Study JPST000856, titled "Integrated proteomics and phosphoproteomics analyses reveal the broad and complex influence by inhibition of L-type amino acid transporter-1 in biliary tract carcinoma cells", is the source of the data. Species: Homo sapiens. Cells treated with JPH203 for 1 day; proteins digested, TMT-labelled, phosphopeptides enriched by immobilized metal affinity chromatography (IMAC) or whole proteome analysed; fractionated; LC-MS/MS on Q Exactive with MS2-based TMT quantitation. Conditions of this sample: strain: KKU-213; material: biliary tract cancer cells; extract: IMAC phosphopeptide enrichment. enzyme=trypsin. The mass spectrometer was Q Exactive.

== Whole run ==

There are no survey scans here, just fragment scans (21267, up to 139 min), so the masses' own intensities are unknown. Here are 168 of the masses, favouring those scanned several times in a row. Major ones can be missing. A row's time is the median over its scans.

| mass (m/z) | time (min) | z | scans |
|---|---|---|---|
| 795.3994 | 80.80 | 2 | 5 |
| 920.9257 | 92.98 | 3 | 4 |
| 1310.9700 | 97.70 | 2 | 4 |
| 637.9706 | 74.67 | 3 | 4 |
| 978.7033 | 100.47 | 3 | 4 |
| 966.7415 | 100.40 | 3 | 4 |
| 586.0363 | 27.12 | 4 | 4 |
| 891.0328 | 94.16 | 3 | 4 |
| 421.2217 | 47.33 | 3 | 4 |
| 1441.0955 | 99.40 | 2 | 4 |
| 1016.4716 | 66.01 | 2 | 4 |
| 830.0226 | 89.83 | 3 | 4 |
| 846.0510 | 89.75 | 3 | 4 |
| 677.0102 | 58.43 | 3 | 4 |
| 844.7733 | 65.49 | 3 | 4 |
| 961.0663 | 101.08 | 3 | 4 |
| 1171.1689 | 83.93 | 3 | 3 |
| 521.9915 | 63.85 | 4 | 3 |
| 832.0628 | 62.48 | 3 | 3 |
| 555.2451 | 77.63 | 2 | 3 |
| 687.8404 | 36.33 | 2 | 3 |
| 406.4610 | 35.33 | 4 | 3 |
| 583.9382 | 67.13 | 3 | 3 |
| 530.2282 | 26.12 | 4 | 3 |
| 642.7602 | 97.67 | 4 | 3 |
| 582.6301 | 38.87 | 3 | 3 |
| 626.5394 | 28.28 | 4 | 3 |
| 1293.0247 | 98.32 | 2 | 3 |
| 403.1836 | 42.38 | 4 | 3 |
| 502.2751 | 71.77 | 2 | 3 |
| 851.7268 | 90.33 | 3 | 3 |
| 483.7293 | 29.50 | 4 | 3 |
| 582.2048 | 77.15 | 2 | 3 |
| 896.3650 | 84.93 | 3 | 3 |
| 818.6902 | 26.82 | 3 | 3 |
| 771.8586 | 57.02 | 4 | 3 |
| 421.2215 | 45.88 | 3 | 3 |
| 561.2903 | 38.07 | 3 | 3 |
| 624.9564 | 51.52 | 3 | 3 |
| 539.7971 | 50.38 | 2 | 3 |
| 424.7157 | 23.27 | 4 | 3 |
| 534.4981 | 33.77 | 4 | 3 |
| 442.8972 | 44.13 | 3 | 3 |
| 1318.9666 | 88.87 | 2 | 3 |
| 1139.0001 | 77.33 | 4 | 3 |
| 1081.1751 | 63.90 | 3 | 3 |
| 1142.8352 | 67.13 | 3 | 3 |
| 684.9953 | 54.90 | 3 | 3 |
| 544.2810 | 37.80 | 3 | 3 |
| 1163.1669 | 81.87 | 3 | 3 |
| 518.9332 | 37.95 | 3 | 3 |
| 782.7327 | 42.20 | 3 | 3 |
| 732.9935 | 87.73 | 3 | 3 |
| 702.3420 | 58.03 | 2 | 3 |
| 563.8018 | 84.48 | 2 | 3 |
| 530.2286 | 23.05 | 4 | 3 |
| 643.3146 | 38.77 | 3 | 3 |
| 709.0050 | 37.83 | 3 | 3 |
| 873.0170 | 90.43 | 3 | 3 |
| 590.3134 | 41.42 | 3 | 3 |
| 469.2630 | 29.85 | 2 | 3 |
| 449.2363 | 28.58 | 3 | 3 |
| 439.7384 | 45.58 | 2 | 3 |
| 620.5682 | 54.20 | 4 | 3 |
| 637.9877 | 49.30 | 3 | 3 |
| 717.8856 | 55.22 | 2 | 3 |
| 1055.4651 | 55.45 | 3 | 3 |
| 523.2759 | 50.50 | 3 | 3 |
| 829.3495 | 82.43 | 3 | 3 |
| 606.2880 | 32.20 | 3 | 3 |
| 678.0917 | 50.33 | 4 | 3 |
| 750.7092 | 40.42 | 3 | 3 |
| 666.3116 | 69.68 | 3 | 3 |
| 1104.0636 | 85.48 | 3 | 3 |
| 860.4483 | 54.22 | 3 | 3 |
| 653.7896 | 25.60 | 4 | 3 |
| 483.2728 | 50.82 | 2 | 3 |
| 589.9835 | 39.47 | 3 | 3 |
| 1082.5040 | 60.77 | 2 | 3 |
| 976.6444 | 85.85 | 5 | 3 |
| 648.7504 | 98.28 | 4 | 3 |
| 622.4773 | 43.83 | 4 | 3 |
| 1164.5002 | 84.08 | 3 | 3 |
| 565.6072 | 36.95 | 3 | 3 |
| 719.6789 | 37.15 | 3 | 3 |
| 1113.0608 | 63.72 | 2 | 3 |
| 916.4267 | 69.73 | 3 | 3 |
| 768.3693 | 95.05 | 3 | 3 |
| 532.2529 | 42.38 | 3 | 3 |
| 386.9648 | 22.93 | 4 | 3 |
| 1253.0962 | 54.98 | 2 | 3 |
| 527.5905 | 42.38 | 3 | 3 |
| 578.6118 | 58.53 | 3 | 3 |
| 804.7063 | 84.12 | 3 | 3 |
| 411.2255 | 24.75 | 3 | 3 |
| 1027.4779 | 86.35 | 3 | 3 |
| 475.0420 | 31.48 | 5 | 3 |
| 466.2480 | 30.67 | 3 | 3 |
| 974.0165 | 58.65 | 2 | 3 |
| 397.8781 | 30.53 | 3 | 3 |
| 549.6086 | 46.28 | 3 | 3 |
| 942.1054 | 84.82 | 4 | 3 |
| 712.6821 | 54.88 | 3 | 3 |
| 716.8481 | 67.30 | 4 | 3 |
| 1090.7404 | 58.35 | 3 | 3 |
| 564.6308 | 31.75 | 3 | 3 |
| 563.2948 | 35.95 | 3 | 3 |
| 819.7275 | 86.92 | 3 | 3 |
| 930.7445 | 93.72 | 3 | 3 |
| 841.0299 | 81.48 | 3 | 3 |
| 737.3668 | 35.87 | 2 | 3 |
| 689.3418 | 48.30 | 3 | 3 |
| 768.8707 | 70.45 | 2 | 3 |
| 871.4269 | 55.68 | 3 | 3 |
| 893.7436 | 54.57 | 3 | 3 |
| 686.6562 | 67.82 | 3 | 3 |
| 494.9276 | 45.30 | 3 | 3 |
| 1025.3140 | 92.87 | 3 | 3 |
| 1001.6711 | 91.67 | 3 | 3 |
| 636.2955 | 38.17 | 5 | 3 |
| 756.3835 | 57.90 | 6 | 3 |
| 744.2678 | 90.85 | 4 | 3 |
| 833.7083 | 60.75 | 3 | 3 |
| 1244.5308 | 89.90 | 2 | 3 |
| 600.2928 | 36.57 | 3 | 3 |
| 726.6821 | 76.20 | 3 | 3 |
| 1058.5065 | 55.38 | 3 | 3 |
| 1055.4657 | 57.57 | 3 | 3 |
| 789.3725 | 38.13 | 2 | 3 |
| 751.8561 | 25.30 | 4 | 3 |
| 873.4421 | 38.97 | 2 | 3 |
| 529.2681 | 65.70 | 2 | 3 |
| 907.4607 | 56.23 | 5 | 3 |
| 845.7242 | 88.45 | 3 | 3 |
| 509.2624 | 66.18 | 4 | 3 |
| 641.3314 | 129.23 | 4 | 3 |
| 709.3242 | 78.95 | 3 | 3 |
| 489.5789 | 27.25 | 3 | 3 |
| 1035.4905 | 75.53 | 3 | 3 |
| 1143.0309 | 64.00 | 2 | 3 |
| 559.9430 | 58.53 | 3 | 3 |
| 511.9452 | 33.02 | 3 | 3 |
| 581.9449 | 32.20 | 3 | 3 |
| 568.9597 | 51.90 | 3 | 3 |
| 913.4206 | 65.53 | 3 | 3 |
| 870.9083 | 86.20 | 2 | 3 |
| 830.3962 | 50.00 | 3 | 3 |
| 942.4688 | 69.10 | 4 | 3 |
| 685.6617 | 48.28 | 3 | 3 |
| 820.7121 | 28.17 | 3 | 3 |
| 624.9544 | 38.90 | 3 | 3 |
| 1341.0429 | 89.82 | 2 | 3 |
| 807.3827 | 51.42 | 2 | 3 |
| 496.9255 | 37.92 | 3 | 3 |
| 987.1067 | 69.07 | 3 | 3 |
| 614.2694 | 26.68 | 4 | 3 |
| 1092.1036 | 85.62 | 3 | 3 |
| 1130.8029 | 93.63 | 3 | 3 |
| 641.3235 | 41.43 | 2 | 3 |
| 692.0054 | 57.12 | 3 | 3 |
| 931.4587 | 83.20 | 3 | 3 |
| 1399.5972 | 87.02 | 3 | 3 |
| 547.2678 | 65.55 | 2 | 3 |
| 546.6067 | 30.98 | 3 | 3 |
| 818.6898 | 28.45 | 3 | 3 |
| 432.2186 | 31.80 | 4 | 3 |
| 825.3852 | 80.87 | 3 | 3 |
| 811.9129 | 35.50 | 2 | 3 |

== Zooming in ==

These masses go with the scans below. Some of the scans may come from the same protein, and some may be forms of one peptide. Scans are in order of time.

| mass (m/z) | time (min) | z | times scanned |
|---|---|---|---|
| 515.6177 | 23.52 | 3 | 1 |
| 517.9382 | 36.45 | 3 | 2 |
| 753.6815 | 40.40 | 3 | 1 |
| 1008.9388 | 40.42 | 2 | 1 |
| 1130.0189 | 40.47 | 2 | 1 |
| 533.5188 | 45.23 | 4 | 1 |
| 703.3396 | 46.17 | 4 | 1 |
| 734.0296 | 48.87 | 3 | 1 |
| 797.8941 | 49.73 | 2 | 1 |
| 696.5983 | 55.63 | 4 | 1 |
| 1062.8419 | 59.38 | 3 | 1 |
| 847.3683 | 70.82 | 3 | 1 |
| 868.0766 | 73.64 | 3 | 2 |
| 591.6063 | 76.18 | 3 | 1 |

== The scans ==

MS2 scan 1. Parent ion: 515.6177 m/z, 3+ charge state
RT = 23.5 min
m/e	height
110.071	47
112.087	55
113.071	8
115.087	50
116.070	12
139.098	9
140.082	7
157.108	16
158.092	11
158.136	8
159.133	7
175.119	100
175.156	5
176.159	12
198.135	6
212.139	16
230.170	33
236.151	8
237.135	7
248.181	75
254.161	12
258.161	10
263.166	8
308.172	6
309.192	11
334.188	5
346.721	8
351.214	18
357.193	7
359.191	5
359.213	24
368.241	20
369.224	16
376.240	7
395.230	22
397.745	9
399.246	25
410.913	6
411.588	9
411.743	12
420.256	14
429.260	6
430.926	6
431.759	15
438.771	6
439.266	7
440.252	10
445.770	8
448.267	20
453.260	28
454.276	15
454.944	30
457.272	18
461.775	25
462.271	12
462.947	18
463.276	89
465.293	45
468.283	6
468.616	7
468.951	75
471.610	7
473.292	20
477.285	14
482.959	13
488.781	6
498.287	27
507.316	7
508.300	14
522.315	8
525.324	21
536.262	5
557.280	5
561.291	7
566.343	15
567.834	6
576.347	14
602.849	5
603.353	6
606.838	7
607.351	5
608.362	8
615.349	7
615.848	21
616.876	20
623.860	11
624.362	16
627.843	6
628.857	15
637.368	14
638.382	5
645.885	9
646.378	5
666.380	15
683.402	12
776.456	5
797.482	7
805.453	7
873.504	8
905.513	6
Peptide call: [+229.1629]-ERPART[+79.9663]PPRR
Confidence: very strong
Alternative assignments: none in contention
From: Zinc finger CCCH domain-containing protein 18 (ZC3H18, Q86VM9)
Peak annotations:
| m/z | ion |
|---|---|
| 175.119 | y1 |
| 112.087 | R-NH3 immonium |
| 230.170 | tag ion |
| 498.287 | b2-NH3 |
| 461.775 | b6-H3PO4(2+) |
| 359.213 | b1 |
| 525.324 | y4 |
| 157.108 | y1-H2O |
| 666.380 | b4-NH3 |
| 508.300 | y4-NH3 |
| 420.256 | b5(2+) |
| 482.959 | precursor-H3PO4(3+) |
| 411.743 | b5-NH3(2+) |
| 683.402 | b4 |
| 158.092 | y1-NH3 |
| 258.161 | b2(2+) |
| 608.362 | y5-H3PO4 |
| 263.166 | y4(2+) |
| 507.316 | y4-H2O |

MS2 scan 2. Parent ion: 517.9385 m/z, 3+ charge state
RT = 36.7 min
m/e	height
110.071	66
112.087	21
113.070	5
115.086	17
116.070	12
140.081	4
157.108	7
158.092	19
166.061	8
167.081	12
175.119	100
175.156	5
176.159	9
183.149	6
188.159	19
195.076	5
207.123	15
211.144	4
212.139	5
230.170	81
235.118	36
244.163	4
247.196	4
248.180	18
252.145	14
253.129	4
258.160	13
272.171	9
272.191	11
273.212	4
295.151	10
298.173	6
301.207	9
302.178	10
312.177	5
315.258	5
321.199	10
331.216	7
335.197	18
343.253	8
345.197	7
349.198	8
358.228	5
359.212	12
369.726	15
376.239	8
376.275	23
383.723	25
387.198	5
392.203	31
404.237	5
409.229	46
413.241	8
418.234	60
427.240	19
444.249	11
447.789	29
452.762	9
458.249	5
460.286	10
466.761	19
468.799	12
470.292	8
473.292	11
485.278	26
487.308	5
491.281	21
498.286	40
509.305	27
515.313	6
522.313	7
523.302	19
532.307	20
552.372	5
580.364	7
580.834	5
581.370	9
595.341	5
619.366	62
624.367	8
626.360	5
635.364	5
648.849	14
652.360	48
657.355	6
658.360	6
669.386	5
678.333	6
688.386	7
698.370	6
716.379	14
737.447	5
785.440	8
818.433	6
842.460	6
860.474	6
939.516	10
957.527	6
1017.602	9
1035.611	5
Peptide call: [+229.1629]-ERPGPS[+79.9663]PLPHR
Confidence: very strong
Alternative assignments: none in contention
From: U1 small nuclear ribonucleoprotein 70 kDa (SNRNP70, P08621)
Peak annotations:
| m/z | ion |
|---|---|
| 175.119 | y1 |
| 230.170 | tag ion |
| 110.071 | H immonium |
| 619.366 | y5 |
| 418.234 | b6-H3PO4(2+) |
| 652.360 | b4-NH3 |
| 409.229 | y3 |
| 498.286 | b2-NH3 |
| 235.118 | int PH |
| 392.203 | y3-NH3 |
| 485.278 | precursor-H3PO4(3+) |
| 383.723 | b5(2+) |
| 112.087 | R-NH3 immonium |
| 466.761 | b7-H3PO4(2+) |
| 158.092 | y1-NH3 |
| 523.302 | b8-H3PO4(2+) |
| 335.197 | b4(2+) |
| 207.123 | int PH-CO |
| 258.160 | b2(2+) |
| 359.212 | b1 |
| 295.151 | y2-NH3 |
| 939.516 | y9-H3PO4 |
| 785.440 | y7-H3PO4 |
| 331.216 | a1 |
| 522.313 | y4 |
| 688.386 | y6-H3PO4 |
| 157.108 | y1-H2O |
| 183.149 | int PL-CO |
| 298.173 | b3-NH3(2+) |
| 515.313 | b2 |
| 842.460 | y8-H3PO4 |
| 312.177 | y2 |
| 595.341 | b3-NH3 |
| 669.386 | b4 |
| 211.144 | int PL |

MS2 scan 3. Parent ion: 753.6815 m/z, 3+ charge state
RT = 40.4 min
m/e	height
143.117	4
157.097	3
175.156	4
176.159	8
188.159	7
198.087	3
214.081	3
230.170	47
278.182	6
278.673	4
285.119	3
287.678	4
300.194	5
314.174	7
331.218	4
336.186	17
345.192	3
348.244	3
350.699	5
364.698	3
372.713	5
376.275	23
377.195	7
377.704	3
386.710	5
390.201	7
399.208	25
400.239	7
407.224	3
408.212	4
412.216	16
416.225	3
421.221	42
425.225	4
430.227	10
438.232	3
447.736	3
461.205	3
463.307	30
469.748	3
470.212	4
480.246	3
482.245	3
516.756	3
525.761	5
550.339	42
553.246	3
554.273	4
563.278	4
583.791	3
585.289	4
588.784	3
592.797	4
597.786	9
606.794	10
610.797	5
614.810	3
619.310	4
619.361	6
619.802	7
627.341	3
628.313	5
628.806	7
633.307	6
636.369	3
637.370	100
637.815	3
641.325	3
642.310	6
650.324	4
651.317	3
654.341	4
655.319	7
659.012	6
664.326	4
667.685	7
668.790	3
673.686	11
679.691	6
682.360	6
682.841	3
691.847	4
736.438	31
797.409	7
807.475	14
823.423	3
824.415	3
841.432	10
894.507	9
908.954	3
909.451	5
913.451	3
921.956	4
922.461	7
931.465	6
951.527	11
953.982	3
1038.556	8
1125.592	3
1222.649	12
Peptide call: [+229.1629]-TS[+79.9663]RDTS[+79.9663]PSSGSAVSSSK[+229.1629]
Confidence: moderate
Alternative assignments: [+229.1629]-TSRDT[+79.9663]S[+79.9663]PSSGSAVSSSK[+229.1629] - very weak; [+229.1629]-T[+79.9663]SRDTS[+79.9663]PSSGSAVSSSK[+229.1629] - very weak
From: Periphilin-1 (PPHLN1, Q8NEY8)
Peak annotations (best match):
| m/z | ion |
|---|---|
| 637.370 | y4 |
| 230.170 | tag ion |
| 550.339 | y3 |
| 736.438 | y5 |
| 463.307 | y2 |
| 376.275 | y1 |
| 336.186 | b4-H3PO4(2+) |
| 807.475 | y6 |
| 1222.649 | y11 |
| 951.527 | y8 |
| 894.507 | y7 |
| 1038.556 | y9 |
| 400.239 | b2-H3PO4 |
| 619.361 | y4-H2O |
| 386.710 | b5-H3PO4(2+) |
| 331.218 | b1 |
| 470.212 | b6-H3PO4(2+) |
| 278.673 | b3-H3PO4(2+) |
| 1125.592 | y10 |

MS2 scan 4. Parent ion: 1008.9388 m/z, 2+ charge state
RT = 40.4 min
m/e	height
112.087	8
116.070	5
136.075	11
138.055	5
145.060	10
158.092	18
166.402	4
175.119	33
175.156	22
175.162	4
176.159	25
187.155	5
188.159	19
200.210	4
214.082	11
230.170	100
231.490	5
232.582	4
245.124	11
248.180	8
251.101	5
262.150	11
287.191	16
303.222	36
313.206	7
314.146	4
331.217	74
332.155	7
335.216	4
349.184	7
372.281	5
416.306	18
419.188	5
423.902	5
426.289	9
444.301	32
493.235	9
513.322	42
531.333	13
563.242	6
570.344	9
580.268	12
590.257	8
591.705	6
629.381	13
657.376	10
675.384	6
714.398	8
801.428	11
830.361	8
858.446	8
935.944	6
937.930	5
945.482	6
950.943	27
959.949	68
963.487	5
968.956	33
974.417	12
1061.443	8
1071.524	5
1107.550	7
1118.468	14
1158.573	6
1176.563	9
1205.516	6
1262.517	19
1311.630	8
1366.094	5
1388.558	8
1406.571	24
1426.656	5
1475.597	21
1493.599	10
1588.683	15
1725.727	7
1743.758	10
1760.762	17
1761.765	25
Peptide call: [+229.1629]-TLSGS[+79.9663]GSGSGSSYSGSSSR
Confidence: weak
Alternative assignments: [+229.1629]-TLS[+79.9663]GSGSGSGSSYSGSSSR - very weak; [+229.1629]-TLSGSGS[+79.9663]GSGSSYSGSSSR - very weak
From: Zinc finger CCCH domain-containing protein 18 (ZC3H18, Q86VM9)
Peak annotations (best match):
| m/z | ion |
|---|---|
| 230.170 | tag ion |
| 331.217 | b1 |
| 959.949 | precursor-H3PO4(2+) |
| 513.322 | b3-H2O |
| 303.222 | a1 |
| 175.119 | y1 |
| 444.301 | b2 |
| 1475.597 | y17-H3PO4 |
| 1262.517 | y14 |
| 416.306 | a2 |
| 158.092 | y1-NH3 |
| 1588.683 | y18-H3PO4 |
| 1118.468 | y12 |
| 531.333 | b3 |
| 580.268 | y6 |
| 974.417 | y10 |
| 262.150 | y2 |
| 245.124 | y2-NH3 |
| 136.075 | Y immonium |
| 801.428 | b7-H3PO4 |
| 657.376 | b5-H3PO4 |
| 145.060 | int SG |
| 570.344 | b4-H2O |
| 426.289 | b2-H2O |
| 493.235 | y5 |
| 1176.563 | b12-H3PO4 |
| 112.087 | R-NH3 immonium |
| 1388.558 | y16-H3PO4 |
| 858.446 | b8-H3PO4 |
| 714.398 | b6-H3PO4 |
| 830.361 | y8 |
| 1061.443 | y11 |
| 332.155 | y3-NH3 |
| 349.184 | y3 |
| 563.242 | y6-NH3 |
| 945.482 | b9-H3PO4 |
| 251.101 | int SY |
| 1426.656 | b14-H3PO4 |
| 419.188 | y4-NH3 |

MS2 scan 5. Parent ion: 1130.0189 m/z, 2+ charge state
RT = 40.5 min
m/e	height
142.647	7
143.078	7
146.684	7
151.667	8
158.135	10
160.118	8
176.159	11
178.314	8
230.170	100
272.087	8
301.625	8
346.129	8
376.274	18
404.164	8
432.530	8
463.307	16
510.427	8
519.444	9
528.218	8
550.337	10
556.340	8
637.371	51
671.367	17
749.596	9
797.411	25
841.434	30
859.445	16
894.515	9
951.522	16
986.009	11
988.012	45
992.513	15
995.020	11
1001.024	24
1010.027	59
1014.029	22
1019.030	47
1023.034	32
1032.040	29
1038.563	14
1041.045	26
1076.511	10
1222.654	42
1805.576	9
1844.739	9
Peptide call: [+229.1629]-T[+79.9663]SRDTS[+79.9663]PSSGSAVSSSK[+229.1629]
Confidence: very weak
Alternative assignments: [+229.1629]-TS[+79.9663]RDTS[+79.9663]PSSGSAVSSSK[+229.1629] - very weak; [+229.1629]-T[+79.9663]SRDTSPS[+79.9663]SGSAVSSSK[+229.1629] - very weak; [+229.1629]-TS[+79.9663]RDTSPS[+79.9663]SGSAVSSSK[+229.1629] - very weak
From: Periphilin-1 (PPHLN1, Q8NEY8), if the peptide is right
Peak annotations (best match):
| m/z | ion |
|---|---|
| 230.170 | tag ion |
| 637.371 | y4 |
| 1222.654 | y11 |
| 376.274 | y1 |
| 671.367 | b4-H3PO4 |
| 463.307 | y2 |
| 951.522 | y8 |
| 1038.563 | y9 |
| 550.337 | y3 |
| 894.515 | y7 |
| 556.340 | b3-H3PO4 |

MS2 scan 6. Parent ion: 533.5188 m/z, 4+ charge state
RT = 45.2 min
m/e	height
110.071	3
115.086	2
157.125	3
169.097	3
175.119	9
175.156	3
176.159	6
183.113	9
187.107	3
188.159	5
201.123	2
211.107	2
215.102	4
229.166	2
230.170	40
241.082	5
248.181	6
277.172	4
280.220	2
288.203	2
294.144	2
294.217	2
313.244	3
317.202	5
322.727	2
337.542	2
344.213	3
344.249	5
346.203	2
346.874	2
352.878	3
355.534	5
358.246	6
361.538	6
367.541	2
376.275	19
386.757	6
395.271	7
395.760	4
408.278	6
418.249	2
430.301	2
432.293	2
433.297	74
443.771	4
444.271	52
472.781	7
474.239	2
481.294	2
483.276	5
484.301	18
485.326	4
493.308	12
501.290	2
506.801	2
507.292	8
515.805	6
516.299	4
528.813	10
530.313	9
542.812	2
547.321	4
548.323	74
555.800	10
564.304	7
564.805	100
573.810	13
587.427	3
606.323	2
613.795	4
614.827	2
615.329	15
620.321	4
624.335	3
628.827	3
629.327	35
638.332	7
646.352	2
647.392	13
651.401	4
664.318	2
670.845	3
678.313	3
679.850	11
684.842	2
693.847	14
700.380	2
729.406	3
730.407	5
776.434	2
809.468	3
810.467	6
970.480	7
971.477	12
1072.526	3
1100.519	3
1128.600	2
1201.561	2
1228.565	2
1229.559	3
Peptide call: [+229.1629]-K[+229.1629]GAGDGS[+79.9663]DEEVDGK[+229.1629]
Confidence: very strong
Alternative assignments: none in contention
From: Myosin-9 (MYH9, P35579)
Peak annotations:
| m/z | ion |
|---|---|
| 564.805 | b8-H3PO4(2+) |
| 548.323 | y3 |
| 433.297 | y2 |
| 444.271 | b5(2+) |
| 230.170 | tag ion |
| 629.327 | b9-H3PO4(2+) |
| 376.275 | y1 |
| 693.847 | b10-H3PO4(2+) |
| 647.392 | y4 |
| 530.313 | y3-H2O |
| 507.292 | b7-H3PO4(2+) |
| 472.781 | b6(2+) |
| 358.246 | b3(2+) |
| 386.757 | b4(2+) |
| 215.102 | int VD |
| 613.795 | b8(2+) |
| 678.313 | b9(2+) |
| 587.427 | b1 |
| 187.107 | int VD-CO |
| 322.727 | b2(2+) |
| 1128.600 | b8-H3PO4 |
| 294.217 | b1(2+) |
| 776.434 | y5 |

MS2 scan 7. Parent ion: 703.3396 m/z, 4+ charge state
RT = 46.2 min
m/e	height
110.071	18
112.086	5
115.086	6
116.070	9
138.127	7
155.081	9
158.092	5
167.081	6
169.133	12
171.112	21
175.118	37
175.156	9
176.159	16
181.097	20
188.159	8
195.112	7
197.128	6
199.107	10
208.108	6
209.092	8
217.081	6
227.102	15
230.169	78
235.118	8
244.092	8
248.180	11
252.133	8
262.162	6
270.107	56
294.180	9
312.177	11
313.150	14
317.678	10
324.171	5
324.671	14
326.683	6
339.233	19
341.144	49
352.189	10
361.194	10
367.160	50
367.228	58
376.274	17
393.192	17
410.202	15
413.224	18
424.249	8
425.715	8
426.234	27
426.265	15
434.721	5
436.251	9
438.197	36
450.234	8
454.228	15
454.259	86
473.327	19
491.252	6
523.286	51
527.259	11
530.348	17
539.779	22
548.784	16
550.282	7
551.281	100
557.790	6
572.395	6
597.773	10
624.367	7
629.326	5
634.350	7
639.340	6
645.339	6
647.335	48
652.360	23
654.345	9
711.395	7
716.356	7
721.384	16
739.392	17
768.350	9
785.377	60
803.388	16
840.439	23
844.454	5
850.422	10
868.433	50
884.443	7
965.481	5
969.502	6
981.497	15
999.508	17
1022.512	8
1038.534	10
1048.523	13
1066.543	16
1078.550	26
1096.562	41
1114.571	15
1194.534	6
Peptide call: [+229.1629]-HSPTSEPTPPGDALPPVSS[+79.9663]PHTHR
Confidence: strong
Alternative assignments: none in contention
From: Epidermal growth factor receptor kinase substrate 8-like protein 2 (EPS8L2, Q9H6S3)
Peak annotations:
| m/z | ion |
|---|---|
| 551.281 | int PPGDAL |
| 454.259 | b2 |
| 230.169 | tag ion |
| 367.228 | b1 |
| 270.107 | int PGD |
| 868.433 | b6 |
| 367.160 | int PPGD |
| 341.144 | int PGDA |
| 647.335 | y5 |
| 1096.562 | y10-H3PO4 |
| 175.118 | y1 |
| 438.197 | int PPGDA |
| 840.439 | a6 |
| 652.360 | b4 |
| 339.233 | a1 |
| 413.224 | y3 |
| 110.071 | H immonium |
| 999.508 | y9-H3PO4 |
| 739.392 | b5 |
| 1066.543 | b8 |
| 548.784 | y10-H3PO4(2+) |
| 803.388 | y7-H3PO4 |
| 721.384 | b5-H2O |
| 454.228 | int PGDAL |
| 426.265 | a2 |
| 1048.523 | b8-H2O |
| 312.177 | y2 |
| 1038.534 | a8 |
| 850.422 | b6-H2O |
| 597.773 | y10(2+) |
| 317.678 | b4-H2O(2+) |
| 361.194 | b5-H2O(2+) |
| 436.251 | b2-H2O |
| 294.180 | int PPV |
| 425.715 | b6-H2O(2+) |
| 252.133 | int PPG |
| 244.092 | int GDA |
| 450.234 | int PTPPG |
| 550.282 | y4 |
| 624.367 | a4 |
| 711.395 | a5 |
| 716.356 | y6-H3PO4 |
| 634.350 | b4-H2O |
| 326.683 | b4(2+) |
| 1194.534 | y10 |
| 158.092 | y1-NH3 |
| 965.481 | b7 |
| 629.326 | y5-H2O |
| 112.086 | R-NH3 immonium |
| 324.171 | y5(2+) |
| 434.721 | b6(2+) |

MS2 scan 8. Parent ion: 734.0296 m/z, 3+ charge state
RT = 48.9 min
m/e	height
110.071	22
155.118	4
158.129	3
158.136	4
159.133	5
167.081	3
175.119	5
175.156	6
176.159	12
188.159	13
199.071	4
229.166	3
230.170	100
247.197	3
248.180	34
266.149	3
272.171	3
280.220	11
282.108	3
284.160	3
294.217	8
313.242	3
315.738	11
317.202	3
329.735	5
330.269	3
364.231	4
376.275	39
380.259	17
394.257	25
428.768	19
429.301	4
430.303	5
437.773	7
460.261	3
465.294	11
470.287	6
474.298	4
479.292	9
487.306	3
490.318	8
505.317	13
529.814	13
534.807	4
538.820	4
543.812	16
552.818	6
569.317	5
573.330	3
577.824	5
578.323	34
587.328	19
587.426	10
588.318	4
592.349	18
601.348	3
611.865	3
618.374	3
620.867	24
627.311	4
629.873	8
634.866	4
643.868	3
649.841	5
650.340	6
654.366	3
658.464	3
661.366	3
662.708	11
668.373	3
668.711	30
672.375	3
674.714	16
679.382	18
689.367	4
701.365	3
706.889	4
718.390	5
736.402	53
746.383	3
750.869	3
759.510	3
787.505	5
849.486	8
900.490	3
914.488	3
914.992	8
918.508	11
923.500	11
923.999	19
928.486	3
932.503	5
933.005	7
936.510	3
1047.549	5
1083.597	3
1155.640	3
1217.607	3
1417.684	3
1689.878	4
Peptide call: [+229.1629]-K[+229.1629]AES[+79.9663]TES[+79.9663]IGSSEK[+229.1629]
Confidence: moderate
Alternative assignments: [+229.1629]-K[+229.1629]AEST[+79.9663]ES[+79.9663]IGSSEK[+229.1629] - very weak
From: Regulator of nonsense transcripts 3B (UPF3B, Q9BZI7)
Peak annotations (best match):
| m/z | ion |
|---|---|
| 230.170 | tag ion |
| 736.402 | y5 |
| 376.275 | y1 |
| 394.257 | b3(2+) |
| 428.768 | b4-H3PO4(2+) |
| 679.382 | y4 |
| 592.349 | y3 |
| 543.812 | b6-H3PO4(2+) |
| 505.317 | y2 |
| 918.508 | y7-H3PO4 |
| 587.426 | b1 |
| 479.292 | b5-H3PO4(2+) |
| 294.217 | b1(2+) |
| 849.486 | y6 |
| 787.505 | b3 |
| 329.735 | b2(2+) |
| 718.390 | y5-H2O |
| 1047.549 | y8-H3PO4 |
| 627.311 | b7-H3PO4(2+) |
| 658.464 | b2 |
| 661.366 | y4-H2O |
| 487.306 | y2-H2O |
| 759.510 | a3 |
| 701.365 | precursor-H3PO4(3+) |

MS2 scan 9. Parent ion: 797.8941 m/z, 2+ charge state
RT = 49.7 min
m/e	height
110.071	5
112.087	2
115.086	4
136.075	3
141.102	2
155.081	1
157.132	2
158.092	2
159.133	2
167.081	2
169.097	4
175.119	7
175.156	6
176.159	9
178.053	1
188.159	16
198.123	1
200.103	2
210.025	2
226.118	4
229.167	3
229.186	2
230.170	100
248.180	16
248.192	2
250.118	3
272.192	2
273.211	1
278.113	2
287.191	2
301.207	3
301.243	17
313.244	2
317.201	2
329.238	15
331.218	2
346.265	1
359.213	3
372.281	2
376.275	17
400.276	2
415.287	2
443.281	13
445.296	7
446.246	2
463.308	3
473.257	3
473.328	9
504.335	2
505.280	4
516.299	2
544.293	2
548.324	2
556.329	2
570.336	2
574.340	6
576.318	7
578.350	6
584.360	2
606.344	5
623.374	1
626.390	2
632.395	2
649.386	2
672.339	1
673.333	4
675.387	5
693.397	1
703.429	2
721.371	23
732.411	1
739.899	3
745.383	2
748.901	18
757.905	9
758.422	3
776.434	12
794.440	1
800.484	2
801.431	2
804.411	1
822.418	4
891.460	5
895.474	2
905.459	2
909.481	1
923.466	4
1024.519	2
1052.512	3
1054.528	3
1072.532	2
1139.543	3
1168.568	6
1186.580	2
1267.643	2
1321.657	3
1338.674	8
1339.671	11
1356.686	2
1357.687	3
Peptide call: [+229.1629]-VNYDTTES[+79.9663]K[+229.1629]
Confidence: very strong
Alternative assignments: none in contention
From: U1 small nuclear ribonucleoprotein 70 kDa (SNRNP70, P08621)
Peak annotations:
| m/z | ion |
|---|---|
| 230.170 | tag ion |
| 721.371 | b4 |
| 748.901 | precursor-H3PO4(2+) |
| 301.243 | a1 |
| 376.275 | y1 |
| 329.238 | b1 |
| 443.281 | b2 |
| 776.434 | y5-H3PO4 |
| 445.296 | y2-H3PO4 |
| 574.340 | y3-H3PO4 |
| 578.350 | a3 |
| 1168.568 | y8-H3PO4 |
| 675.387 | y4-H3PO4 |
| 891.460 | y6-H3PO4 |
| 606.344 | b3 |
| 822.418 | b5 |
| 923.466 | b6 |
| 1054.528 | y7-H3PO4 |
| 136.075 | Y immonium |
| 1052.512 | b7 |
| 415.287 | a2 |
| 1024.519 | a7 |
| 895.474 | a6 |
| 905.459 | b6-H2O |
| 804.411 | b5-H2O |

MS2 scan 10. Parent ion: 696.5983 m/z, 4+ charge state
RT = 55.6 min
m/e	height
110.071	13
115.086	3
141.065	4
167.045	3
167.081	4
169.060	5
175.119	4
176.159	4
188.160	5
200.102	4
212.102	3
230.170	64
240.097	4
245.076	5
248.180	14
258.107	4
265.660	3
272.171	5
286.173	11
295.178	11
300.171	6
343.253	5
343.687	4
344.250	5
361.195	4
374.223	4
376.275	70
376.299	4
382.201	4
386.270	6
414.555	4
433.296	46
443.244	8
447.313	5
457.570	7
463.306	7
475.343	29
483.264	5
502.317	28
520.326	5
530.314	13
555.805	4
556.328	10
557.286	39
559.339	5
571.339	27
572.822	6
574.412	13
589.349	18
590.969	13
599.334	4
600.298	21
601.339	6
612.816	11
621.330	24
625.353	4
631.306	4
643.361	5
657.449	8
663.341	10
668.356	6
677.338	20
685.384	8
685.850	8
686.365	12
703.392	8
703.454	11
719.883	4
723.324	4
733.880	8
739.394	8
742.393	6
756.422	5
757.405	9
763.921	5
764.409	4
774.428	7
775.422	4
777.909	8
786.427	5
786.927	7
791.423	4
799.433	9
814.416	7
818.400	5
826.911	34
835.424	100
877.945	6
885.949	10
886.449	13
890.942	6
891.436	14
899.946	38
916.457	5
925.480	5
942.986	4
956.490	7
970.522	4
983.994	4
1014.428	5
Peptide call: [+229.1629]-RQAQQERDELADEIANSS[+79.9663]GK[+229.1629]
Confidence: moderate
Alternative assignments: [+229.1629]-RQAQQERDELADEIANS[+79.9663]SGK[+229.1629] - very weak
From: Myosin-9 (MYH9, P35579)
Peak annotations (best match):
| m/z | ion |
|---|---|
| 835.424 | b12(2+) |
| 376.275 | y1 |
| 230.170 | tag ion |
| 433.296 | y2 |
| 557.286 | b12(3+) |
| 899.946 | b13(2+) |
| 826.911 | b12-NH3(2+) |
| 502.317 | y3-H3PO4 |
| 621.330 | b8(2+) |
| 600.298 | y3 |
| 677.338 | b9-NH3(2+) |
| 589.349 | y4-H3PO4 |
| 891.436 | b13-NH3(2+) |
| 295.178 | y4-H3PO4(2+) |
| 612.816 | b8-NH3(2+) |
| 685.850 | b9(2+) |
| 703.392 | y5-H3PO4 |
| 777.909 | b11(2+) |
| 733.880 | b10-NH3(2+) |
| 457.570 | b9(3+) |
| 774.428 | y6-H3PO4 |
| 956.490 | b14(2+) |
| 890.942 | b13-H2O(2+) |
| 742.393 | b10(2+) |
| 386.270 | b1 |
| 245.076 | int DE |
| 414.555 | b8(3+) |
| 258.107 | int QE |
| 970.522 | b6 |
| 200.102 | int QA |
| 240.097 | int QE-H2O |

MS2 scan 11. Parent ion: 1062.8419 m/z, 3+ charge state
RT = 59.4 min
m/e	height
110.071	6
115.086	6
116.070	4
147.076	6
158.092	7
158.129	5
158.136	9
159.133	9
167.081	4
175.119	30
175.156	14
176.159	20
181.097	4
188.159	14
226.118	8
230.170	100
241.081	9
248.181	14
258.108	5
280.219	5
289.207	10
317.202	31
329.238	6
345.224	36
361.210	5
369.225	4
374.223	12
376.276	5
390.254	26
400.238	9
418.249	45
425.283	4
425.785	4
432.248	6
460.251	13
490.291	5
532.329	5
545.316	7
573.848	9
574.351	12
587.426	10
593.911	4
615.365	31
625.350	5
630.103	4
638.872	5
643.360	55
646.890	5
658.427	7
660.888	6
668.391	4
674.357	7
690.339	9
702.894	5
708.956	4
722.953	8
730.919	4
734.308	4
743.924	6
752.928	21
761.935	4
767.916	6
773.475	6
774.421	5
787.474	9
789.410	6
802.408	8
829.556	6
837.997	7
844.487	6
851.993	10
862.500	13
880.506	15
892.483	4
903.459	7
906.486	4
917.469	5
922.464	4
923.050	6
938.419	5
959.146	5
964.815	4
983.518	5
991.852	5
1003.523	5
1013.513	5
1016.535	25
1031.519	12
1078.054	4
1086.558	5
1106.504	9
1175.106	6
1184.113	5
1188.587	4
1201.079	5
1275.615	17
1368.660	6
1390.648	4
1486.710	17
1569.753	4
Peptide call: [+229.1629]-STPQPPS[+79.9663]GK[+229.1629]TT[+79.9663]PNSGDVQVTEDAVR
Confidence: strong
Alternative assignments: [+229.1629]-STPQPPS[+79.9663]GK[+229.1629]T[+79.9663]TPNSGDVQVTEDAVR - very weak
From: General transcription factor IIF subunit 1 (GTF2F1, P35269)
Peak annotations (best match):
| m/z | ion |
|---|---|
| 230.170 | tag ion |
| 643.360 | b4 |
| 418.249 | b2 |
| 345.224 | y3 |
| 317.202 | b1 |
| 615.365 | a4 |
| 175.119 | y1 |
| 390.254 | a2 |
| 1016.535 | y9 |
| 1275.615 | y12 |
| 1486.710 | y14 |
| 460.251 | y4 |
| 289.207 | a1 |
| 400.238 | b2-H2O |
| 690.339 | y6 |
| 158.092 | y1-NH3 |
| 789.410 | y7 |
| 660.888 | b9-H3PO4(2+) |
| 917.469 | y8 |
| 625.350 | b4-H2O |
| 906.486 | b7-H3PO4 |
| 1188.587 | y11 |
| 1569.753 | y15-H3PO4 |

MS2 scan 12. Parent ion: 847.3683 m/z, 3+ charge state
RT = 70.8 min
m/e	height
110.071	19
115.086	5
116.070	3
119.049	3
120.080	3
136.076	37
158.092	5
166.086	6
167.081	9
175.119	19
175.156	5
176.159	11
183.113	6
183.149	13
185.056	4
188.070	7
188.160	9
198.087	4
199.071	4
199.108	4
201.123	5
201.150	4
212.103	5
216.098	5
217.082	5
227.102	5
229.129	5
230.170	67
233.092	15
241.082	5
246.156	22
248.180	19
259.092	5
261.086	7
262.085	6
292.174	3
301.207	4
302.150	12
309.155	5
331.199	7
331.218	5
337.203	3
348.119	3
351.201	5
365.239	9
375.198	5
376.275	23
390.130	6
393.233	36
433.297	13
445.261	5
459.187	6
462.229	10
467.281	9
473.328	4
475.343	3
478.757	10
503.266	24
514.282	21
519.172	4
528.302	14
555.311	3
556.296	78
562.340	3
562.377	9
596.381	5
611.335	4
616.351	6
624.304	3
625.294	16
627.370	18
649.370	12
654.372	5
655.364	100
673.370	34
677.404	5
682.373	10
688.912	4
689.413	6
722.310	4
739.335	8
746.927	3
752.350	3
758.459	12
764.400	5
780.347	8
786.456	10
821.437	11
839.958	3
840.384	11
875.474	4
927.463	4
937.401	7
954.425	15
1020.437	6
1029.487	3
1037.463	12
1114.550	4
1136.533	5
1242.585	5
Peptide call: [+229.1629]-YYVPS[+79.9663]YEEVM[+15.9949]NTNYSEAR
Confidence: strong
Alternative assignments: none in contention
From: Transmembrane protein 51 (TMEM51, Q9NW97)
Peak annotations:
| m/z | ion |
|---|---|
| 655.364 | b3 |
| 556.296 | b2 |
| 230.170 | tag ion |
| 136.076 | Y immonium |
| 393.233 | b1 |
| 246.156 | y2 |
| 175.119 | y1 |
| 627.370 | a3 |
| 625.294 | y5 |
| 954.425 | y8 |
| 528.302 | a2 |
| 1037.463 | y9-CH4SO |
| 840.384 | y7 |
| 821.437 | b5-H3PO4 |
| 462.229 | y4 |
| 365.239 | a1 |
| 739.335 | y6 |
| 937.401 | y8-NH3 |
| 262.085 | int M[+15.9949]N |
| 259.092 | int EE |
| 158.092 | y1-NH3 |
| 1242.585 | b8-H3PO4 |
| 216.098 | int NT |
| 375.198 | y3 |
| 241.082 | int EE-H2O |
| 229.129 | y2-NH3 |
| 1136.533 | y10-CH4SO |
| 217.082 | int SE |
| 722.310 | y6-NH3 |
| 198.087 | int NT-H2O |
| 199.071 | int SE-H2O |

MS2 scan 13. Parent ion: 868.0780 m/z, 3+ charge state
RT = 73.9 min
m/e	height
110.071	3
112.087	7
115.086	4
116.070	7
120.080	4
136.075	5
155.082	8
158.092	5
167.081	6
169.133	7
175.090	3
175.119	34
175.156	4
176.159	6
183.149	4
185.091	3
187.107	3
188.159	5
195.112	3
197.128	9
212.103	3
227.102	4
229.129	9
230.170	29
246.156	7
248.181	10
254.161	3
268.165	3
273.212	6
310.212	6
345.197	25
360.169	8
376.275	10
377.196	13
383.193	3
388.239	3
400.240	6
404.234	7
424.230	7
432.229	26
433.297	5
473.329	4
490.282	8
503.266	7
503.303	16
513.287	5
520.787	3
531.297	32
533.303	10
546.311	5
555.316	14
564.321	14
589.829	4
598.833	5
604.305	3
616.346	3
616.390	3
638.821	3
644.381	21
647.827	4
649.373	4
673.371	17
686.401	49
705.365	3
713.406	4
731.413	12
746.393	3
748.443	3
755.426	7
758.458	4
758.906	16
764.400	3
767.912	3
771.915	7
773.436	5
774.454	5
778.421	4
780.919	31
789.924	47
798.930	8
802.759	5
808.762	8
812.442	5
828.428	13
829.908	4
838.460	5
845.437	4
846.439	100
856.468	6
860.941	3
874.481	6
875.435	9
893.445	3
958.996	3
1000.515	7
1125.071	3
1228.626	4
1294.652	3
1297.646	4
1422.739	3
Peptide call: [+229.1629]-N[+0.9840]S[+79.9663]VLSDPGLDS[+79.9663]PRTSPVIMAR
Confidence: strong
Alternative assignments: none in contention
From: Rho guanine nucleotide exchange factor 11 (ARHGEF11, O15085)
Peak annotations:
| m/z | ion |
|---|---|
| 686.401 | y6 |
| 789.924 | y15-H3PO4(2+) |
| 175.119 | y1 |
| 230.170 | tag ion |
| 345.197 | b1 |
| 555.316 | y10-H2O(2+) |
| 564.321 | y10(2+) |
| 377.196 | y3 |
| 828.428 | b6-H3PO4 |
| 229.129 | y2-NH3 |
| 360.169 | y3-NH3 |
| 490.282 | y4 |
| 755.426 | y7-H2O |
| 246.156 | y2 |
| 112.087 | R-NH3 immonium |
| 310.212 | int PVI |
| 856.468 | y8-H2O |
| 874.481 | y8 |
| 598.833 | y11-H3PO4(2+) |
| 158.092 | y1-NH3 |
| 773.436 | y7 |
| 513.287 | b3-H3PO4 |
| 713.406 | b5-H3PO4 |
| 829.908 | y15-H2O(2+) |
| 647.827 | y11(2+) |
| 638.821 | y11-H2O(2+) |
| 268.165 | int PGL |
| 383.193 | int DPGL |

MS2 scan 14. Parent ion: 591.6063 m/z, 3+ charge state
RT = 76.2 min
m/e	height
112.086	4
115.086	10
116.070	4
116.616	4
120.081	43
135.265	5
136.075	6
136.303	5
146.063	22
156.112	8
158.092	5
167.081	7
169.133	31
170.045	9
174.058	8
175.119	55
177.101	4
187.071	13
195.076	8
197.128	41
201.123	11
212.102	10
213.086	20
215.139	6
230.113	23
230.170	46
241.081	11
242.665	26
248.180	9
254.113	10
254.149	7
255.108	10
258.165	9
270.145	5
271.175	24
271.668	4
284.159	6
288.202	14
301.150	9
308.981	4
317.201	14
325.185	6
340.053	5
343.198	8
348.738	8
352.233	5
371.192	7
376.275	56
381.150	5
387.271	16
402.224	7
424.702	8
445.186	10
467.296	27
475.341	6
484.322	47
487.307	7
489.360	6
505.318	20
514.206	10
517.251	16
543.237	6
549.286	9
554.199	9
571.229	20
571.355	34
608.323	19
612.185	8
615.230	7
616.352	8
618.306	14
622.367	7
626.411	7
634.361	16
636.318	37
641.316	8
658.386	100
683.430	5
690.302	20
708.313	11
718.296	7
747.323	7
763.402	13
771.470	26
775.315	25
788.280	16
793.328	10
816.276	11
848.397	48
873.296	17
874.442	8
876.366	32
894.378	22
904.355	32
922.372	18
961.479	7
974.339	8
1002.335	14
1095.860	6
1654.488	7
Peptide call: [+42.0106]-MDRS[+79.9663]GFGEISSPVIR
Confidence: very strong
Alternative assignments: none in contention
From: Nuclear pore complex protein Nup107 (NUP107, P57740)
Peak annotations:
| m/z | ion |
|---|---|
| 658.386 | y6 |
| 175.119 | y1 |
| 484.322 | y4 |
| 120.081 | F immonium |
| 571.355 | y5 |
| 904.355 | b8-H3PO4 |
| 467.296 | y4-NH3 |
| 771.470 | y7 |
| 242.665 | y4(2+) |
| 775.315 | b7-H3PO4 |
| 271.175 | y2-NH3 |
| 146.063 | a1 |
| 571.229 | b5-H3PO4 |
| 873.296 | b7 |
| 387.271 | y3 |
| 788.280 | a6 |
| 1002.335 | b8 |
| 288.202 | y2 |
| 816.276 | b6 |
| 445.186 | b3 |
| 514.206 | b4-H3PO4 |
| 174.058 | b1 |
| 974.339 | a8 |
| 612.185 | b4 |
| 371.192 | int SSPV |
| 718.296 | b6-H3PO4 |
| 284.159 | int SPV |
| 158.092 | y1-NH3 |
| 112.086 | R-NH3 immonium |

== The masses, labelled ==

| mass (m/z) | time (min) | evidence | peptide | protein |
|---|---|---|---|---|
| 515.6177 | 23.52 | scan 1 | [+229.1629]-ERPART[+79.9663]PPRR | ZC3H18 |
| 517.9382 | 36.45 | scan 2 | [+229.1629]-ERPGPS[+79.9663]PLPHR | SNRNP70 |
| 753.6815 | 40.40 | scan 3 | [+229.1629]-TS[+79.9663]RDTS[+79.9663]PSSGSAVSSSK[+229.1629] (site uncertain) | PPHLN1 |
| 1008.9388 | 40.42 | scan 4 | [+229.1629]-TLSGS[+79.9663]GSGSGSSYSGSSSR (site uncertain) | ZC3H18 |
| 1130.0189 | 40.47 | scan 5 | [+229.1629]-T[+79.9663]SRDTS[+79.9663]PSSGSAVSSSK[+229.1629] (only a guess) | PPHLN1, if the peptide is right |
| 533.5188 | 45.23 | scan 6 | [+229.1629]-K[+229.1629]GAGDGS[+79.9663]DEEVDGK[+229.1629] | MYH9 |
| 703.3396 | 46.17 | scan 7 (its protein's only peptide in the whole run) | [+229.1629]-HSPTSEPTPPGDALPPVSS[+79.9663]PHTHR | EPS8L2 (rests on one peptide) |
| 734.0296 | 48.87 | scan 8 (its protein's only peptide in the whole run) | [+229.1629]-K[+229.1629]AES[+79.9663]TES[+79.9663]IGSSEK[+229.1629] (site uncertain) | UPF3B (rests on one peptide) |
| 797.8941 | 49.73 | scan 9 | [+229.1629]-VNYDTTES[+79.9663]K[+229.1629] | SNRNP70 |
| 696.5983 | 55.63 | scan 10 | [+229.1629]-RQAQQERDELADEIANSS[+79.9663]GK[+229.1629] (site uncertain) | MYH9 |
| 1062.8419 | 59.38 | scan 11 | [+229.1629]-STPQPPS[+79.9663]GK[+229.1629]TT[+79.9663]PNSGDVQVTEDAVR (site uncertain) | GTF2F1 |
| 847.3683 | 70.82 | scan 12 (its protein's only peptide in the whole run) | [+229.1629]-YYVPS[+79.9663]YEEVM[+15.9949]NTNYSEAR | TMEM51 (rests on one peptide) |
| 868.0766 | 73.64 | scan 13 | [+229.1629]-N[+0.9840]S[+79.9663]VLSDPGLDS[+79.9663]PRTSPVIMAR | ARHGEF11 |
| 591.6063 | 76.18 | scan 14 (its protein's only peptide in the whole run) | [+42.0106]-MDRS[+79.9663]GFGEISSPVIR | NUP107 (rests on one peptide) |

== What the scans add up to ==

- Scans 1 and 4: 2 peptides of Zinc finger CCCH domain-containing protein 18 (ZC3H18, Q86VM9). These scans cover residues 672-681 and 683-701 of its 953 residues.
- Scans 2 and 9: 2 peptides of U1 small nuclear ribonucleoprotein 70 kDa (SNRNP70, P08621). These scans cover residues 110-118 and 221-231 of its 437 residues.
- Scans 6 and 10: 2 peptides of Myosin-9 (MYH9, P35579). These scans cover residues 1697-1716 and 1937-1950 of its 1960 residues.